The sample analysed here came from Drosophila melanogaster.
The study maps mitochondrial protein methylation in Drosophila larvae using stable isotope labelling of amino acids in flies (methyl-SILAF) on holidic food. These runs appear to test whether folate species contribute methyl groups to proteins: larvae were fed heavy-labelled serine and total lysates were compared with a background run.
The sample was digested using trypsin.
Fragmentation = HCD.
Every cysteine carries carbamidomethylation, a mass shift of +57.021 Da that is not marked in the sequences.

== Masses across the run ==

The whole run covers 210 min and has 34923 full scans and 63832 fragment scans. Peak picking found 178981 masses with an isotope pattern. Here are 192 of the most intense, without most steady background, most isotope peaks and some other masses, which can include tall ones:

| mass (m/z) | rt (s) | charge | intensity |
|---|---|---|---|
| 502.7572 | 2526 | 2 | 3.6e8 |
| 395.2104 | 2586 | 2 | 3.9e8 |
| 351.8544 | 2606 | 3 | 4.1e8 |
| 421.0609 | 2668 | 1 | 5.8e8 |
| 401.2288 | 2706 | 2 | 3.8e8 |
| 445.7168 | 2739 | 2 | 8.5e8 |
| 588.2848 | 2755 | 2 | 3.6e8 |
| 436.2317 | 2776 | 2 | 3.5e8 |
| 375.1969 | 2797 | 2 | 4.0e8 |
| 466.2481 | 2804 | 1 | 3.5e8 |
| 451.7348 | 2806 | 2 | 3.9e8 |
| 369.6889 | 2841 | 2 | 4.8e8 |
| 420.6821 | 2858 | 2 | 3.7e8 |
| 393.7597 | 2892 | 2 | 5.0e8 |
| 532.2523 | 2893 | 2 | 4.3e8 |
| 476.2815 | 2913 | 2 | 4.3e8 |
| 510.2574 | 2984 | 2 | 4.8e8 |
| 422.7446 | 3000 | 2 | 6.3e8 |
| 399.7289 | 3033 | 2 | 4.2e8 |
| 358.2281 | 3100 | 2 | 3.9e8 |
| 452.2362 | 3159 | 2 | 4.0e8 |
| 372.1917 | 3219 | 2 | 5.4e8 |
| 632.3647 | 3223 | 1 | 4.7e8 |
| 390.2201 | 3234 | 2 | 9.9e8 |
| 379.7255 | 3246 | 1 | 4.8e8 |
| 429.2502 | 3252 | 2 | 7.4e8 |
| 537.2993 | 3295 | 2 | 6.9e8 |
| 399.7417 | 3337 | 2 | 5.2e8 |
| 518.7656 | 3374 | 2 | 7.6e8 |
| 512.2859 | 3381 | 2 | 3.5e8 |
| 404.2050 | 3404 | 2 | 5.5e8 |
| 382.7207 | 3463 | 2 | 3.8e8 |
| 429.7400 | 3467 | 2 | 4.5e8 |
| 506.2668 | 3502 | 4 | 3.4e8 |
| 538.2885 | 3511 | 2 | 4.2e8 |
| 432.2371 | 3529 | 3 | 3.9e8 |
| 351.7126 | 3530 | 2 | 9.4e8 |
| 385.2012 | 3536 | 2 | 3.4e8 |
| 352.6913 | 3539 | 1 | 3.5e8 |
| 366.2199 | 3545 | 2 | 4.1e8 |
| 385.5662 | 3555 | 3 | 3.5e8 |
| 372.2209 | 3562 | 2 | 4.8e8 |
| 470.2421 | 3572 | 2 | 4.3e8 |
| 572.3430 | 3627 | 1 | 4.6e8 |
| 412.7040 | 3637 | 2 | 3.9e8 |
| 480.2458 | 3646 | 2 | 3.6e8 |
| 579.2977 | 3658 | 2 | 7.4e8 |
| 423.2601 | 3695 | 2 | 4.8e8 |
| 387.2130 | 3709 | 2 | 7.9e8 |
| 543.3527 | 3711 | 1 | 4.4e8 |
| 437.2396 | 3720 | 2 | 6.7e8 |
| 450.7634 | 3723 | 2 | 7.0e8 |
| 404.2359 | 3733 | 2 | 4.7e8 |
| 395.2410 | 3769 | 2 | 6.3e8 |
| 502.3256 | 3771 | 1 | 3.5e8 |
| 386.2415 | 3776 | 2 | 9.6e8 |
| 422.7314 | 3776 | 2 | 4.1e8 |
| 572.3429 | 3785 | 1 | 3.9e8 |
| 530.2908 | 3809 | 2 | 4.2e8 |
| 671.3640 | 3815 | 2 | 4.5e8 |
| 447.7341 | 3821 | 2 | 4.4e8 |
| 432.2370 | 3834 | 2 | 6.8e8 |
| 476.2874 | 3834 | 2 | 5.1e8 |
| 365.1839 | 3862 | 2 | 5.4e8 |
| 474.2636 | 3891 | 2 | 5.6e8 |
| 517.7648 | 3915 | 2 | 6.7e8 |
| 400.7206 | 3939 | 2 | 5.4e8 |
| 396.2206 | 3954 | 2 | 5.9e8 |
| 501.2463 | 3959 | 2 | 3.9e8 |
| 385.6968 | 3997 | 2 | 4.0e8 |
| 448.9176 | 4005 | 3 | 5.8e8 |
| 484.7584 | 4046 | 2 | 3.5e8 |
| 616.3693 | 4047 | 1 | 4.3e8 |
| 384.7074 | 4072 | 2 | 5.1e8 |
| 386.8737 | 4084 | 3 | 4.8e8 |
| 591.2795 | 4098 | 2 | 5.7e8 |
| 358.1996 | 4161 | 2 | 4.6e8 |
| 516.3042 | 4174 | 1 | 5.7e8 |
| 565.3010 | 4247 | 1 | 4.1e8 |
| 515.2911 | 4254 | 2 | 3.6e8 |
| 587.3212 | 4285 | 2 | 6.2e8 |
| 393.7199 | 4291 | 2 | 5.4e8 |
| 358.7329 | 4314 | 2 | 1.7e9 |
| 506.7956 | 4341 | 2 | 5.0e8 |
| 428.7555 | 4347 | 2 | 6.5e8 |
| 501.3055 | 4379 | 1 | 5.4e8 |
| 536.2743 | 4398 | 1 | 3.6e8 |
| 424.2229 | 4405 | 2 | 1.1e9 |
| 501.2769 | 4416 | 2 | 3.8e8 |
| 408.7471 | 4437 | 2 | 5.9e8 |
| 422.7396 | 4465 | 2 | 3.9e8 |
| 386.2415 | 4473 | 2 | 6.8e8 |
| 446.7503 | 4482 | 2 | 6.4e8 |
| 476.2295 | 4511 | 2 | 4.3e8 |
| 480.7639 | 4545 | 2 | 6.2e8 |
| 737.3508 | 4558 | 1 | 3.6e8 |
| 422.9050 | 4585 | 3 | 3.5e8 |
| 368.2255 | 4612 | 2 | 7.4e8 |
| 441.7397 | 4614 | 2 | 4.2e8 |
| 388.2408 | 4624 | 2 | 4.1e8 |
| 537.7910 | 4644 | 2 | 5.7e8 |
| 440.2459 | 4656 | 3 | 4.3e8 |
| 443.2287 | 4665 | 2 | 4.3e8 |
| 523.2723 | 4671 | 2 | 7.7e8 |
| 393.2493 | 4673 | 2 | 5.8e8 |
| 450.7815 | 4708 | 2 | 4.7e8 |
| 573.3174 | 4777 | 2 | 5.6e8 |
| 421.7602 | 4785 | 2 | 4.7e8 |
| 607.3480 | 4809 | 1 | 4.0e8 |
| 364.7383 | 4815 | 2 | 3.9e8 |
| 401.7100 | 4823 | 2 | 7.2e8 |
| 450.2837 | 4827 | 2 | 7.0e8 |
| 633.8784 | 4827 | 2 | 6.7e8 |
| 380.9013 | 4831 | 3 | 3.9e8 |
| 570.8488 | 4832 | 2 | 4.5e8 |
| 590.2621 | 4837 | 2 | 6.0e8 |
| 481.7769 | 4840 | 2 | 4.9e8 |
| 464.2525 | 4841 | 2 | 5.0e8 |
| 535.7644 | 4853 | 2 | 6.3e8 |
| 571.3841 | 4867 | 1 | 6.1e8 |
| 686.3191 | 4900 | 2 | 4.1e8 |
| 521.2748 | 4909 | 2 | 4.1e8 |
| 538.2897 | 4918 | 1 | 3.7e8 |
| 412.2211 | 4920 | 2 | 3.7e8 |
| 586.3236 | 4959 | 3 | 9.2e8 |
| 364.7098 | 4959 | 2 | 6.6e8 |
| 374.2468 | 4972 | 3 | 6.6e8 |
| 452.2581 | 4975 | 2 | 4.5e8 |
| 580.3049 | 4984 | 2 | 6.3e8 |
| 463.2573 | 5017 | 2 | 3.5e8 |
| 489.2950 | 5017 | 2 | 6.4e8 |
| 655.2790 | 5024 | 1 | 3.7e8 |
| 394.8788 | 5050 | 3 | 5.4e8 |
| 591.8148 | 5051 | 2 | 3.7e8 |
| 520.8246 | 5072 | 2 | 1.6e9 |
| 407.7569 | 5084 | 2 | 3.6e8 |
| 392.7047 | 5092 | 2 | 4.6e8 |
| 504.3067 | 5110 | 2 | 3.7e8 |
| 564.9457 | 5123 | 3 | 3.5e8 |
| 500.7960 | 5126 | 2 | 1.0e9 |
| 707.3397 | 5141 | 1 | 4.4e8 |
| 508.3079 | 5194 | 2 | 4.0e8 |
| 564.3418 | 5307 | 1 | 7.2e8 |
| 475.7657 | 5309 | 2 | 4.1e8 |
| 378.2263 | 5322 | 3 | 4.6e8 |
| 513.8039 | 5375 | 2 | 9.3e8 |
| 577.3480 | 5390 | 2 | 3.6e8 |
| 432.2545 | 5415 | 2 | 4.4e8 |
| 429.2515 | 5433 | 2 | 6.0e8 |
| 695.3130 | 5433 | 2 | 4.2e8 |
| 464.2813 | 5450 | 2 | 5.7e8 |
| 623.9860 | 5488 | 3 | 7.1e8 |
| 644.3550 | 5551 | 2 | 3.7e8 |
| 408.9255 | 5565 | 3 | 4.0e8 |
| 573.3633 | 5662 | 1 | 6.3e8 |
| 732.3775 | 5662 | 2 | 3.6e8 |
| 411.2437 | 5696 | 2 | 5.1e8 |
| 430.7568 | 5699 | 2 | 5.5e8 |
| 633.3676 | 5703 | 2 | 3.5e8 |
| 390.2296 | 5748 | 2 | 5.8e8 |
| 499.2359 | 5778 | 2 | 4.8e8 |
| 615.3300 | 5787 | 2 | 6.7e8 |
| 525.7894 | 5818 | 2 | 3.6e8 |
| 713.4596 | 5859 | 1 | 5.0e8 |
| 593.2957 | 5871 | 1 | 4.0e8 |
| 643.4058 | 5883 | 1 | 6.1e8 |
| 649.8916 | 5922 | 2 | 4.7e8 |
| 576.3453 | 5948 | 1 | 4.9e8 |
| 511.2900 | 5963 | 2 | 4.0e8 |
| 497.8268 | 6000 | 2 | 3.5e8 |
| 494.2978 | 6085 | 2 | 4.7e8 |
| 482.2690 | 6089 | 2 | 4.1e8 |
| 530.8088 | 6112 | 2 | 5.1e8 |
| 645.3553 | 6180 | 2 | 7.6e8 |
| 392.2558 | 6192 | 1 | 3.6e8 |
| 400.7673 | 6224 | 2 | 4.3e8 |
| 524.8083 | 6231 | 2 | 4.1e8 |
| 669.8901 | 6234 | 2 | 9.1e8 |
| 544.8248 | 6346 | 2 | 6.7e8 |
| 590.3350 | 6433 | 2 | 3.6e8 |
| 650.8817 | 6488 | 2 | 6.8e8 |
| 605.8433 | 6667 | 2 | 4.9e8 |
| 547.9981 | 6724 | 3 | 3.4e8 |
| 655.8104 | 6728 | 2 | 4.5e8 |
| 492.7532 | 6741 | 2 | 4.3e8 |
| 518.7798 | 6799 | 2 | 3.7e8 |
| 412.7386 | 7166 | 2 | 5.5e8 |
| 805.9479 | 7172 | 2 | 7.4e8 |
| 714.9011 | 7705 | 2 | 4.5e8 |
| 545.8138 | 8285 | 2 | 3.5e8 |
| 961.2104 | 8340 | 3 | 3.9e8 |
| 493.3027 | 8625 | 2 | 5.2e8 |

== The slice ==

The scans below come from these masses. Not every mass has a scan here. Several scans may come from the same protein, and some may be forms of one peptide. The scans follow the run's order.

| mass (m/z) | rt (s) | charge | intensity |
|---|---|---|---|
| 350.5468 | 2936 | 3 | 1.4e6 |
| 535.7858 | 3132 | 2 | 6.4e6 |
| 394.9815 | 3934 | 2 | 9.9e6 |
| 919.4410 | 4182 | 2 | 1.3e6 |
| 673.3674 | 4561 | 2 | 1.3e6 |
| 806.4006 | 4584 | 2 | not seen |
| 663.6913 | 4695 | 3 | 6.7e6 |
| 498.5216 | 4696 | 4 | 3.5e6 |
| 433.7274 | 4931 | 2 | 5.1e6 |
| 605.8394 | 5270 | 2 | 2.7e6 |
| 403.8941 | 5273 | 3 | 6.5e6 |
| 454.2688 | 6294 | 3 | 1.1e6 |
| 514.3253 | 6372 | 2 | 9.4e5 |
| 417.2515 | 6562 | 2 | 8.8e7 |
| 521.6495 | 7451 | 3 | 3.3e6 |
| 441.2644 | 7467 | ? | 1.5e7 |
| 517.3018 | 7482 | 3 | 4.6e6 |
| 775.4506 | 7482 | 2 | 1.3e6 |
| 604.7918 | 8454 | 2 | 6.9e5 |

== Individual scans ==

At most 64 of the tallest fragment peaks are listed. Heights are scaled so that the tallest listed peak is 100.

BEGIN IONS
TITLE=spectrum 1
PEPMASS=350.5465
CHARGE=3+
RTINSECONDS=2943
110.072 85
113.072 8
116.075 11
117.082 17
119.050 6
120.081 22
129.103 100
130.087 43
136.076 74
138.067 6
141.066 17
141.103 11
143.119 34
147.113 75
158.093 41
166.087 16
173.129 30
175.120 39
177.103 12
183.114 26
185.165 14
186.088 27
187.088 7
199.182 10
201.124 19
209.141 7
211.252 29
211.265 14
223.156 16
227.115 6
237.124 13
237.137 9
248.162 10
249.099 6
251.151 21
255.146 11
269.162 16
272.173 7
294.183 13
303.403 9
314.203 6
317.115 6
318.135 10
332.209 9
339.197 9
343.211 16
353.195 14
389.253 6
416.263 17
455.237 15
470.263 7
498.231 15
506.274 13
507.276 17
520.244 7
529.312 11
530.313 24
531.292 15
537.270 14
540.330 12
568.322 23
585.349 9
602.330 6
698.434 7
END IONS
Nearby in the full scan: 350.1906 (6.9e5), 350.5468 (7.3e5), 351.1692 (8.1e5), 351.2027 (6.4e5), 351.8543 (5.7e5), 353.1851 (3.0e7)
Assigned peaks: 147.11 = y_1 +K | 173.13 = y_3++ +VV | 455.24 = b_4 | 568.32 = b_5 +L | 353.20 = b_6++ +H | 129.10 = y_1-H2O | 130.09 = y_1-NH3 | 227.12 = b_2-NH3 | 540.33 = a_5 | 110.07 = imm(H)
Assignment: SRPNLHVVK
Probability: 95%
Competing matches: none found
Protein: FI24119p1 (CG9509-RA, T1W1X8)

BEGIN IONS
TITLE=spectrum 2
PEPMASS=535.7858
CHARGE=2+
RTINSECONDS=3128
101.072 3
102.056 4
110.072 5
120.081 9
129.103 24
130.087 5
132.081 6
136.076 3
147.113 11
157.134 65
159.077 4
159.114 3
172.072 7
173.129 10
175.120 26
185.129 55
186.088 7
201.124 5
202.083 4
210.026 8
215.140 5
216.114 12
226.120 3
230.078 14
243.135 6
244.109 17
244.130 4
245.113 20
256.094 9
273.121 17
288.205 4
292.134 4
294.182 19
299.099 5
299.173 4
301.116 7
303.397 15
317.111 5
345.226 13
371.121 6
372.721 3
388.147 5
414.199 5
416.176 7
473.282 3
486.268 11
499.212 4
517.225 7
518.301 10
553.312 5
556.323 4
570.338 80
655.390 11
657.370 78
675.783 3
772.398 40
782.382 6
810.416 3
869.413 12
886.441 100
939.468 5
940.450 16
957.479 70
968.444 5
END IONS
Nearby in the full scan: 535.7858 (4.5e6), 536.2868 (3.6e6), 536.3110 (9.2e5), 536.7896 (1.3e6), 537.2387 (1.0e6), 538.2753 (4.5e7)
Assigned peaks: 175.12 = y_1 +R | 288.21 = y_2 +I | 345.23 = y_3 +G | 473.28 = y_4 +Q | 570.34 = y_5 +P | 657.37 = y_6 +S | 772.40 = y_7 +D | 886.44 = y_8 +N | 957.48 = y_9 +A | 185.13 = b_2 +IA | 299.17 = b_3 +N | 414.20 = b_4 +D | 553.31 = y_5-NH3 | 869.41 = y_8-NH3 | 939.47 = y_9-H2O | 940.45 = y_9-NH3 | 157.13 = a_2 | 186.09 = internal AN | 202.08 = internal ND-CO | 226.12 = internal PQ | 230.08 = internal ND | 299.10 = internal NDS-H2O | 301.12 = internal AND | 317.11 = internal NDS | 388.15 = internal ANDS | 101.07 = imm(Q)
Assignment: IANDSPQGIR
Probability: 99%
Competing matches: none found
Protein: ANON-66Db protein (anon-66Db, P91617)

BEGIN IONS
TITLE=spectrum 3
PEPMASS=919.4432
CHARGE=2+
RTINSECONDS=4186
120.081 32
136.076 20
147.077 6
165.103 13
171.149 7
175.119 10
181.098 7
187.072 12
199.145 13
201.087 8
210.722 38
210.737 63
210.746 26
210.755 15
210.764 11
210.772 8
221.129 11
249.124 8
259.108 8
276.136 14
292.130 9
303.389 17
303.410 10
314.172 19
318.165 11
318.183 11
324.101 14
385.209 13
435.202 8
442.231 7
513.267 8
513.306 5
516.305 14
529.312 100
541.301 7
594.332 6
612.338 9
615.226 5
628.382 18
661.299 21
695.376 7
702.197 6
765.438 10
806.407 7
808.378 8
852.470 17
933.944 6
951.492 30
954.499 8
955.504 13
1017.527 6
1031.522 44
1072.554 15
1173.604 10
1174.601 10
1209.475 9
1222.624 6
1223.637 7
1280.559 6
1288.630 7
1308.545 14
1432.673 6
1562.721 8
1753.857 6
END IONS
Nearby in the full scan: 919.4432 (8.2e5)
Assigned peaks: 175.12 = y_1 +R | 529.31 = y_5 | 628.38 = y_6 +V | 765.44 = y_7 +H | 852.47 = y_8 +S | 1072.55 = y_10 +GY | 1173.60 = y_11 +T | 1288.63 = y_12 +D | 1432.67 = y_14 +GS | 276.14 = b_2 +FQ | 1209.48 = b_11 | 1308.55 = b_12 +V | 259.11 = b_2-NH3 | 1280.56 = a_12 | 120.08 = imm(F) | 136.08 = imm(Y) | 1174.60 = y_11 isotope
Assignment: FQEGSDTGYSHVPGTVR via the M+1 peak
Probability: 90%
Competing matches: none found
Protein: FI24119p1 (CG9509-RA, T1W1X8)

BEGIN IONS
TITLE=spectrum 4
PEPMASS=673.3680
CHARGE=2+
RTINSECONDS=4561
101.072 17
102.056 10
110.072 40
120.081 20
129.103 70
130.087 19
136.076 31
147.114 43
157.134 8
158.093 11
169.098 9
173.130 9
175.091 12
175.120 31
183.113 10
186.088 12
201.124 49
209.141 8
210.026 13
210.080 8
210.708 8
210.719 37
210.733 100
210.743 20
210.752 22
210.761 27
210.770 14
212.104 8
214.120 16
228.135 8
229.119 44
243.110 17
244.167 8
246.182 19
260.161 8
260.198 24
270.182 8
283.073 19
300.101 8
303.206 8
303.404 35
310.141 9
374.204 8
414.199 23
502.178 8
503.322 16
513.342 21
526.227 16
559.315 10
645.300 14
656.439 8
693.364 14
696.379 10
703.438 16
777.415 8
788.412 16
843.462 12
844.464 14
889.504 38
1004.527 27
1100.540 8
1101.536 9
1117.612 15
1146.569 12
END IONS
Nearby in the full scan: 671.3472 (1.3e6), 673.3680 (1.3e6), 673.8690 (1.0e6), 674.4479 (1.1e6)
Assigned peaks: 147.11 = y_1 +K | 246.18 = y_2 +V | 503.32 = y_4 +KE | 703.44 = y_6 +TV | 889.50 = y_8 +GE | 1004.53 = y_9 +D | 1117.61 = y_10 +L | 559.32 = y_10++ | 229.12 = b_2 +LD | 129.10 = y_1-H2O | 130.09 = y_1-NH3 | 201.12 = a_2 | 102.06 = imm(E)
Assignment: LDLDGETVKEVK
Probability: 99%
Competing matches: none found
Protein: FI24119p1 (CG9509-RA, T1W1X8)

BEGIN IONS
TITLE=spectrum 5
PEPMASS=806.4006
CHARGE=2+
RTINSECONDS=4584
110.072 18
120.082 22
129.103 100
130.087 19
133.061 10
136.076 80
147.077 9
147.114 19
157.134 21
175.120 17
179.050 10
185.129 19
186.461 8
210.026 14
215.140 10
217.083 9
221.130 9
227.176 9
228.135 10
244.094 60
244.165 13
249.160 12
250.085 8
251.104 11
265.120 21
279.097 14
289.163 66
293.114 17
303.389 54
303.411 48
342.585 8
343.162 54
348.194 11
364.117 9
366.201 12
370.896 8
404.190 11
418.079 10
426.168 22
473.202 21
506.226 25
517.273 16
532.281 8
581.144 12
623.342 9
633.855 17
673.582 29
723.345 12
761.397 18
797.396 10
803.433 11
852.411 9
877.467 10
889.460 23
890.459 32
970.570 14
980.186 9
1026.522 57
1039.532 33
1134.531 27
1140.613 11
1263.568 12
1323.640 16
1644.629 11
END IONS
Assigned peaks: 175.12 = y_1 +R | 289.16 = y_3 +GG | 404.19 = y_4 +D | 517.27 = y_5 +I | 761.40 = y_7 +MI | 889.46 = y_8 +Q | 1026.52 = y_9 +H | 473.20 = b_4 | 723.35 = b_6 +IH | 1323.64 = b_11 | 797.40 = p-H2O++ | 343.16 = internal NDI | 110.07 = imm(H)
Assignment: KDNDIHQMIIDGGR
Probability: 99%
Competing matches: none found
Protein: FI24119p1 (CG9509-RA, T1W1X8)

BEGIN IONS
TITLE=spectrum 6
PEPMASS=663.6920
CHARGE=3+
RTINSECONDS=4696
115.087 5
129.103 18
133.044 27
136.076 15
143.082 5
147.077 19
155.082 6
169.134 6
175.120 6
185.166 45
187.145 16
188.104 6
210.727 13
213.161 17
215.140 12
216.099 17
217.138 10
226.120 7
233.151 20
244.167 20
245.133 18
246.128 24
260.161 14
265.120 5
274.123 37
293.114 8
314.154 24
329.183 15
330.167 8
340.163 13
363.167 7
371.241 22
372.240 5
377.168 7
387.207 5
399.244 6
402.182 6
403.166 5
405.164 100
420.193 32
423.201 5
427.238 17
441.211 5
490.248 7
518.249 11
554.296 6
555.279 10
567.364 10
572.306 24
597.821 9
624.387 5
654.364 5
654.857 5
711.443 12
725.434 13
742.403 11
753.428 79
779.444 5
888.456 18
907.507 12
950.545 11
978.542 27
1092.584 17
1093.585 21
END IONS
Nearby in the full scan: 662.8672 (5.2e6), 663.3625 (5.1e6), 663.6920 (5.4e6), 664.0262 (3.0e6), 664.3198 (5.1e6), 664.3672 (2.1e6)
Assigned peaks: 244.17 = y_2 +PK | 711.44 = y_6 | 742.40 = y_13++ | 888.46 = y_15++ +YE | 213.16 = b_2 +VI | 129.10 = y_1-H2O | 654.36 = y_11-H2O++ | 654.86 = y_11-NH3++ | 185.17 = a_2 | 136.08 = imm(Y)
Assignment: VIYETGWDANKPIEKPK via the M+1 peak
Probability: 65%
Competing matches: none found
Protein: ANON-66Db protein (anon-66Db, P91617), if the peptide is right

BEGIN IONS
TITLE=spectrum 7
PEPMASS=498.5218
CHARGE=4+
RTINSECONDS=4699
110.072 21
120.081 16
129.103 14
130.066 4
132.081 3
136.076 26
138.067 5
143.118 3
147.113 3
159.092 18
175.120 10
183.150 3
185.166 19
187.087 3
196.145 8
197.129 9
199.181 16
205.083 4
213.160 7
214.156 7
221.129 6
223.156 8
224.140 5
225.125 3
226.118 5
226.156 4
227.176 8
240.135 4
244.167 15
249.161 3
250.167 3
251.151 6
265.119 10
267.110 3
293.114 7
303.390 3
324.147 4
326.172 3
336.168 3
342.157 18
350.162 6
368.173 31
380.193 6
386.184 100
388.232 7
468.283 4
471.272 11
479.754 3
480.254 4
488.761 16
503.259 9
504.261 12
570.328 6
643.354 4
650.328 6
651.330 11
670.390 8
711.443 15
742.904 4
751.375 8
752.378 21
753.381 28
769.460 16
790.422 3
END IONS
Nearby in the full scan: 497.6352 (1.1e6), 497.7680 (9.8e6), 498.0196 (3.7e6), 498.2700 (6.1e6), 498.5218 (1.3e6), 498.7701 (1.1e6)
Assigned peaks: 147.11 = y_1 +K | 244.17 = y_2 +P | 711.44 = y_6 | 570.33 = y_10++ | 213.16 = b_2 +VI | 129.10 = y_1-H2O | 226.16 = y_2-H2O | 185.17 = a_2 | 136.08 = imm(Y) | 159.09 = imm(W)
Assignment: VIYETGWDANKPIEKPK via the M+3 peak
Probability: 90%
Competing matches: none found
Protein: ANON-66Db protein (anon-66Db, P91617)

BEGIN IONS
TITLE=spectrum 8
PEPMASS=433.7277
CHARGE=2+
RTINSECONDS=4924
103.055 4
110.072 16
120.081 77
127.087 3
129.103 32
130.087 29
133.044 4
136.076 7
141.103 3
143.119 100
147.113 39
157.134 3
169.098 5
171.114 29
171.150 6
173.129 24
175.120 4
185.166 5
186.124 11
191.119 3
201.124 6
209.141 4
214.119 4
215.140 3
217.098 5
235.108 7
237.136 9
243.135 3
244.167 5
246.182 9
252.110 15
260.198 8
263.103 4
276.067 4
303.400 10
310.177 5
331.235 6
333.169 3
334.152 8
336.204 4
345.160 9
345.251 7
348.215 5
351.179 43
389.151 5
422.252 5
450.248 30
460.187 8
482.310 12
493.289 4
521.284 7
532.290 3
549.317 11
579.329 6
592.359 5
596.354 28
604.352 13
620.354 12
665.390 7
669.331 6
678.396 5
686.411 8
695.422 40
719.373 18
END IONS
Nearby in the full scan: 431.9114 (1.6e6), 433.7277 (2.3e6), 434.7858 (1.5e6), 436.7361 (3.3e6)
Assigned peaks: 147.11 = y_1 +K | 260.20 = y_2 +L | 331.24 = y_3 +A | 604.35 = y_5 +CL | 719.37 = y_6 +D | 263.10 = b_2 +FD | 129.10 = y_1-H2O | 130.09 = y_1-NH3 | 235.11 = a_2 | 345.16 = internal CLA | 389.15 = internal DCL | 460.19 = internal DCLA | 120.08 = imm(F) | 133.04 = imm(C(cam))
Assignment: FDCLALK
Probability: 98%
Competing matches: none found
Protein: GEO12560p1 (BcDNA:RE57454, Q8MT42)

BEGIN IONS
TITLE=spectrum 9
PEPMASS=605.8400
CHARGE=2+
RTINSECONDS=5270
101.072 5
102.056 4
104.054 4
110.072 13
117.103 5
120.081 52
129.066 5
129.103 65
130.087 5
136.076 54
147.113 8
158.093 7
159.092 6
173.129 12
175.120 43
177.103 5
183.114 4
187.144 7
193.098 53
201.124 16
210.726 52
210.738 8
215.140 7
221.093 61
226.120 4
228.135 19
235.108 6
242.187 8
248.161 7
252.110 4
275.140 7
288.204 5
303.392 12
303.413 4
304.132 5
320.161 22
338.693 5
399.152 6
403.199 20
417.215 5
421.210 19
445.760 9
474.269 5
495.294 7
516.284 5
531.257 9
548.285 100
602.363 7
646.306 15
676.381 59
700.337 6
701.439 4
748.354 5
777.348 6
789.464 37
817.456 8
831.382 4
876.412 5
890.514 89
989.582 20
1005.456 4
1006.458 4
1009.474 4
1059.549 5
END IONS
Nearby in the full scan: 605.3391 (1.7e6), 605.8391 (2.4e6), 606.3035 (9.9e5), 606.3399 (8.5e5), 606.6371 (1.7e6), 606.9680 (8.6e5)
Assigned peaks: 175.12 = y_1 +R | 548.29 = y_4 +PFE | 676.38 = y_5 +K | 338.69 = y_5++ | 789.46 = y_6 +L | 890.51 = y_7 +T | 445.76 = y_7++ | 989.58 = y_8 +V | 495.29 = y_8++ | 221.09 = b_2 +GY | 320.16 = b_3 +V | 421.21 = b_4 +T | 158.09 = y_1-NH3 | 531.26 = y_4-NH3 | 403.20 = b_4-H2O | 516.28 = b_5-H2O | 193.10 = a_2 | 173.13 = internal VT-CO | 183.11 = internal VT-H2O | 187.14 = internal TL-CO | 201.12 = internal VT | 215.14 = internal TL | 242.19 = internal LK | 102.06 = imm(E) | 120.08 = imm(F) | 136.08 = imm(Y)
Assignment: GYVTLKPFER via the M+1 peak
Probability: 99%
Competing matches: none found
Protein: FI24119p1 (CG9509-RA, T1W1X8)

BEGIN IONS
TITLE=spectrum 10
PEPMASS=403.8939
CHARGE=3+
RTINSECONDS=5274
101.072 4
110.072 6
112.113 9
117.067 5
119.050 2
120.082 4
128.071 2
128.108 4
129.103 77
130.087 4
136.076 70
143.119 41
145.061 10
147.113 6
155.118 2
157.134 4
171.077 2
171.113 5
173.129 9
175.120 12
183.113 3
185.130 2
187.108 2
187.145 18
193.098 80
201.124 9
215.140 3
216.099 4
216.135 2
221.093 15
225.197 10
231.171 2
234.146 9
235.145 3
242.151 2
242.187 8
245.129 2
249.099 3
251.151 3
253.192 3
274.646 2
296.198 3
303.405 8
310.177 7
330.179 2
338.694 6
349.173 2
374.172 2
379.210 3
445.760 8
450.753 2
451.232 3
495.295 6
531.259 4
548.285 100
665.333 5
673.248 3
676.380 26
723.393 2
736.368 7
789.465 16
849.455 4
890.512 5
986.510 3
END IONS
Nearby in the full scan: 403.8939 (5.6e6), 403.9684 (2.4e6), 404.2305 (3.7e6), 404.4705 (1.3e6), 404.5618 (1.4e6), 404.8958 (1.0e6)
Assigned peaks: 175.12 = y_1 +R | 451.23 = y_3 +FE | 548.29 = y_4 +P | 274.65 = y_4++ | 676.38 = y_5 +K | 338.69 = y_5++ | 789.47 = y_6 +L | 890.51 = y_7 +T | 445.76 = y_7++ | 495.30 = y_8++ +V | 221.09 = b_2 +GY | 531.26 = y_4-NH3 | 330.18 = y_5-NH3++ | 193.10 = a_2 | 173.13 = internal VT-CO | 183.11 = internal VT-H2O | 187.15 = internal TL-CO | 201.12 = internal VT | 215.14 = internal TL | 242.19 = internal LK | 245.13 = internal PF | 374.17 = internal PFE | 120.08 = imm(F) | 136.08 = imm(Y)
Assignment: GYVTLKPFER
Probability: 99%
Competing matches: none found
Protein: FI24119p1 (CG9509-RA, T1W1X8)

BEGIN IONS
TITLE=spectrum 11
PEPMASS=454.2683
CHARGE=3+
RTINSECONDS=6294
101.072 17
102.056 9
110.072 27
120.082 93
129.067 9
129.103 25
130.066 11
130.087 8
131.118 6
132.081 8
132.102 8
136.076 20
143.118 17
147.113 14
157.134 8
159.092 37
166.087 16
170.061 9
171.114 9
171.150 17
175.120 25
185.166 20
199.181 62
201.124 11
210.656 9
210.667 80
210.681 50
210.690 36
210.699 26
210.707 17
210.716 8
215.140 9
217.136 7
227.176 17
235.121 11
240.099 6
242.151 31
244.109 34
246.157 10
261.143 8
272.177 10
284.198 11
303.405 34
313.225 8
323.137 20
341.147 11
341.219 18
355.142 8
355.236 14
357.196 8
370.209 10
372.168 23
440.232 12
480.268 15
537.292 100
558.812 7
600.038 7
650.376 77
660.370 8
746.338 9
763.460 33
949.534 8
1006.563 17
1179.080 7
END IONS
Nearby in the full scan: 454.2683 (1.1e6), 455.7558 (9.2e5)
Assigned peaks: 175.12 = y_1 +R | 246.16 = y_2 +A | 480.27 = y_4 +PH | 537.29 = y_5 +G | 650.38 = y_6 +I | 763.46 = y_7 +I | 949.53 = y_8 +W | 1006.56 = y_9 +G | 227.18 = b_2 +IL | 355.24 = b_3 +Q | 199.18 = a_2 | 284.20 = internal IIG | 357.20 = internal GWI | 372.17 = internal QGW | 101.07 = imm(Q) | 110.07 = imm(H) | 159.09 = imm(W)
Assignment: ILQGWIIGPHAR
Probability: 99%
Competing matches: none found
Protein: Uncharacterized protein, isoform B (Dmel\CG7460, Q9VVK1)

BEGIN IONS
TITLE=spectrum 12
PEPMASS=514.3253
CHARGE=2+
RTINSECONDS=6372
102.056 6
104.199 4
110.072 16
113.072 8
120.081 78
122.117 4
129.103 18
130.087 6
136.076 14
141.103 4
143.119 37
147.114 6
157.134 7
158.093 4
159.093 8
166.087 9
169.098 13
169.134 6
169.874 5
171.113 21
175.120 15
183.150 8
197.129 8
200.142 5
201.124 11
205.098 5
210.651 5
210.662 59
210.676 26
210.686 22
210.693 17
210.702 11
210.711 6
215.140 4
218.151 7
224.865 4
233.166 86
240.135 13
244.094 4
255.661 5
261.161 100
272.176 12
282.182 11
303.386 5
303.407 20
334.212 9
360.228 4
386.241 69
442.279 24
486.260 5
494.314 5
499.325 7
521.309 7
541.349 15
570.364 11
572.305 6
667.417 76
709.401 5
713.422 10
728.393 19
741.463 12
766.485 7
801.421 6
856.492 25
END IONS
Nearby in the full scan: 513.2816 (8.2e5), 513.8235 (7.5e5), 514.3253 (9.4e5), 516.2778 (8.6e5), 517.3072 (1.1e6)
Assigned peaks: 147.11 = y_1 +K | 218.15 = y_2 +A | 386.24 = y_4 +PA | 499.33 = y_5 +L | 570.36 = y_6 +A | 667.42 = y_7 +P | 334.21 = y_7++ | 766.49 = y_8 +V | 261.16 = b_2 +LF | 360.23 = b_3 +V | 129.10 = y_1-H2O | 130.09 = y_1-NH3 | 200.14 = y_2-H2O | 201.12 = y_2-NH3 | 233.17 = a_2 | 141.10 = internal PA-CO | 169.10 = internal PA | 169.13 = internal VP-CO | 197.13 = internal VP | 240.14 = internal PAA | 282.18 = internal PAL | 521.31 = internal PALPAA | 120.08 = imm(F)
Assignment: LFVPALPAAK via the M+1 peak
Probability: 99%
Competing matches: none found
Protein: Uncharacterized protein, isoform B (Dmel\CG7460, Q9VVK1)

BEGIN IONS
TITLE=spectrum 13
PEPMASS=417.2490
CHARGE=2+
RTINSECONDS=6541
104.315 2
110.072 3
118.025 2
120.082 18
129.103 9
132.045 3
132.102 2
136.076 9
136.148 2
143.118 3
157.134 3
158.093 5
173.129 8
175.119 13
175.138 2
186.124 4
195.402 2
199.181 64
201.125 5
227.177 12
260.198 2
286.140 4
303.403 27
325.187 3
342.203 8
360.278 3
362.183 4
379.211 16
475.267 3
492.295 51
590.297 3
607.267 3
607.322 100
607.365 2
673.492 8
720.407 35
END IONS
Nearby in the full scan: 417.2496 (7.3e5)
Assigned peaks: 175.12 = y_1 +R | 379.21 = y_3 +GF | 492.30 = y_4 +L | 607.32 = y_5 +D | 720.41 = y_6 +L | 227.18 = b_2 +LL | 342.20 = b_3 +D | 158.09 = y_1-NH3 | 362.18 = y_3-NH3 | 475.27 = y_4-NH3 | 590.30 = y_5-NH3 | 199.18 = a_2 | 286.14 = internal DLG | 120.08 = imm(F)
Assignment: LLDLGFR
Probability: 99%
Competing matches: none found
Protein: Uncharacterized protein, isoform B (Dmel\CG7460, Q9VVK1)

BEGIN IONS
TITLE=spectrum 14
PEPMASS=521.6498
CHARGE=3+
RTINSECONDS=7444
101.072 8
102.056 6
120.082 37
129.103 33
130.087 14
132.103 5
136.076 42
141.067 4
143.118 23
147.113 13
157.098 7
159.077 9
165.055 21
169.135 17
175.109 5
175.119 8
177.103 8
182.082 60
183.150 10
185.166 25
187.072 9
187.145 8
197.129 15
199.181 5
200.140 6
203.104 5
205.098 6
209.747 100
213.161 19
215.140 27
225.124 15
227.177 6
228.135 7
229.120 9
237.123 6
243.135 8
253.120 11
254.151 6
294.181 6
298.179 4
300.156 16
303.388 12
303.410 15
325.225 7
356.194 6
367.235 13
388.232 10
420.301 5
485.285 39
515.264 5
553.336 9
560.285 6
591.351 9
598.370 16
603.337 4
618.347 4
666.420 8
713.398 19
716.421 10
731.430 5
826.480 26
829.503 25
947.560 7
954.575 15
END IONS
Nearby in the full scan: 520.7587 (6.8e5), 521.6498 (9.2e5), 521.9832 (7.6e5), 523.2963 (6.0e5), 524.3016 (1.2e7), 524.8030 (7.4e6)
Assigned peaks: 175.12 = y_1 +R | 388.23 = y_4 +GVG | 485.29 = y_5 +P | 598.37 = y_6 +L | 713.40 = y_7 +D | 826.48 = y_8 +L | 954.58 = y_9 +K | 243.14 = b_2 +EL | 300.16 = b_3 +G | 225.12 = b_2-H2O | 591.35 = b_6-H2O | 947.56 = b_9-H2O | 102.06 = a_1 | 215.14 = a_2 | 254.15 = internal PGV | 325.23 = internal PVK | 367.24 = internal GIPV | 553.34 = internal PVKLD | 666.42 = internal PVKLDL
Assignment: ELGIPVKLDLPGVGR
Probability: 99%
Competing matches: none found
Protein: FI24119p1 (CG9509-RA, T1W1X8)

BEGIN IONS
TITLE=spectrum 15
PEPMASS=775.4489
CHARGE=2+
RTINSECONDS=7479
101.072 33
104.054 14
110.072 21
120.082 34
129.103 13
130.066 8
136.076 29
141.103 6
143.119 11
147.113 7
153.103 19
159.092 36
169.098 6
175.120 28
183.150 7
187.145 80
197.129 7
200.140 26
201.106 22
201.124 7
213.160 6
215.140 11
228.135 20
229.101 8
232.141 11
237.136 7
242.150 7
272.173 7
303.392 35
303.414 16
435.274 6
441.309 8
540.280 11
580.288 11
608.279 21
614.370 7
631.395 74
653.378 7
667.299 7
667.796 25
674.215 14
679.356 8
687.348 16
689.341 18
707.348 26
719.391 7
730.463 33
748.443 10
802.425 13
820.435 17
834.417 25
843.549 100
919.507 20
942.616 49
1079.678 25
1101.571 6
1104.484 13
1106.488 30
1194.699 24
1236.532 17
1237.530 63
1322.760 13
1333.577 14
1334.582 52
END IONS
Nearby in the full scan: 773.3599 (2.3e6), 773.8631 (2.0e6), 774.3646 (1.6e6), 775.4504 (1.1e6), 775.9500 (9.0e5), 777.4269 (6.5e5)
Assigned peaks: 175.12 = y_1 +R | 435.27 = y_3 +FL | 631.40 = y_5 +PV | 730.46 = y_6 +V | 843.55 = y_7 +L | 942.62 = y_8 +V | 1079.68 = y_9 +H | 1194.70 = y_10 +D | 1322.76 = y_11 +Q | 228.14 = b_2 +NL | 608.28 = b_5 +QDH | 707.35 = b_6 +V | 820.44 = b_7 +L | 919.51 = b_8 +V | 614.37 = y_5-NH3 | 653.38 = y_11-NH3++ | 689.34 = b_6-H2O | 802.43 = b_7-H2O | 200.14 = a_2 | 580.29 = a_5 | 679.36 = a_6 | 197.13 = internal VP | 213.16 = internal VL | 237.14 = internal HV | 242.15 = internal LQ | 101.07 = imm(Q) | 110.07 = imm(H) | 120.08 = imm(F)
Assignment: NLQDHVLVPVFLR
Probability: 99%
Competing matches: none found
Protein: FI24119p1 (CG9509-RA, T1W1X8)

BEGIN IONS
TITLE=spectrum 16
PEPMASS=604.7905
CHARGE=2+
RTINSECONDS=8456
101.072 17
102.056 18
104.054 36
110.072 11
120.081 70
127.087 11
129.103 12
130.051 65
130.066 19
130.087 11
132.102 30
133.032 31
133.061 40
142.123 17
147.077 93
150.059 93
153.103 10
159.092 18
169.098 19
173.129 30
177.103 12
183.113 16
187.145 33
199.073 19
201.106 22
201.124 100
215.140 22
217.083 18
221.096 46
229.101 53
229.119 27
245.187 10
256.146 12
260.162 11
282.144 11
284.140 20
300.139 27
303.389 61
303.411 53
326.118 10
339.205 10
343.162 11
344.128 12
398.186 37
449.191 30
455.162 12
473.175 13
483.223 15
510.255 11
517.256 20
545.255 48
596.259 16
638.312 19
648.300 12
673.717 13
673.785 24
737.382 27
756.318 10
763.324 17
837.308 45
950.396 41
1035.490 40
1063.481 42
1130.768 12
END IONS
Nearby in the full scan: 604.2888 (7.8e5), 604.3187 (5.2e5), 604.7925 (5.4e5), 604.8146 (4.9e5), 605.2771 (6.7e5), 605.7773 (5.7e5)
Assigned peaks: none
Assignment: no confident match

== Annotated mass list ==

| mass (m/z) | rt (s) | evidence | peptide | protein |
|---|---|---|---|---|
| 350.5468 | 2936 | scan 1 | SRPNLHVVK | FI24119p1 (T1W1X8) |
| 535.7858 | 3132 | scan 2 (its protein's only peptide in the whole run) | IANDSPQGIR | anon-66Db (rests on one peptide) |
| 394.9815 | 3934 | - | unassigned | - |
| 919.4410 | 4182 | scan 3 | FQEGSDTGYSHVPGTVR via the M+1 peak | FI24119p1 (T1W1X8) |
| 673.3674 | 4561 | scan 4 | LDLDGETVKEVK | FI24119p1 (T1W1X8) |
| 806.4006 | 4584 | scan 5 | KDNDIHQMIIDGGR | FI24119p1 (T1W1X8) |
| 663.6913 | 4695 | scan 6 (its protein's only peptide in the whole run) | VIYETGWDANKPIEKPK via the M+1 peak (uncertain) | anon-66Db, if the peptide is right (rests on one peptide) |
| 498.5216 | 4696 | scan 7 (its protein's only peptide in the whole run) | VIYETGWDANKPIEKPK via the M+3 peak | anon-66Db (rests on one peptide) |
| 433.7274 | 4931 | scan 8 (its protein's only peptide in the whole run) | FDCLALK | GEO12560p1 (Q8MT42) (rests on one peptide) |
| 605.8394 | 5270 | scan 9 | GYVTLKPFER via the M+1 peak | FI24119p1 (T1W1X8) |
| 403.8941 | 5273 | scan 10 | GYVTLKPFER | FI24119p1 (T1W1X8) |
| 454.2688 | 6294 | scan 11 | ILQGWIIGPHAR | Uncharacterized protein, isoform B (Q9VVK1) |
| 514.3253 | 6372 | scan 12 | LFVPALPAAK via the M+1 peak | Uncharacterized protein, isoform B (Q9VVK1) |
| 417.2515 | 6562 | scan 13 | LLDLGFR | Uncharacterized protein, isoform B (Q9VVK1) |
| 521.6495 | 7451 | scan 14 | ELGIPVKLDLPGVGR | FI24119p1 (T1W1X8) |
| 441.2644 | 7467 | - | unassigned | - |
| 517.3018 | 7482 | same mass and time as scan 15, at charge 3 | NLQDHVLVPVFLR | FI24119p1 (T1W1X8) |
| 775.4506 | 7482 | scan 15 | NLQDHVLVPVFLR | FI24119p1 (T1W1X8) |
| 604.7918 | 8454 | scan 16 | unassigned | - |

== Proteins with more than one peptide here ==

- Scans 1, 3, 4, 5, 9, 10, 14 and 15: 7 peptides of FI24119p1 (CG9509-RA, T1W1X8). These scans cover residues 224-247, 257-273, 291-299, 306-317 and 359-386 of its 665 residues.
- Scans 2 and 7: 2 peptides of ANON-66Db protein (anon-66Db, P91617). These scans cover residues 71-87 and 179-188 of its 436 residues. Scan 6 may belong here too.
- Scans 11, 12 and 13: 3 peptides of Uncharacterized protein, isoform B (Dmel\CG7460, Q9VVK1). These scans cover residues 34-40, 283-292 and 358-369 of its 486 residues.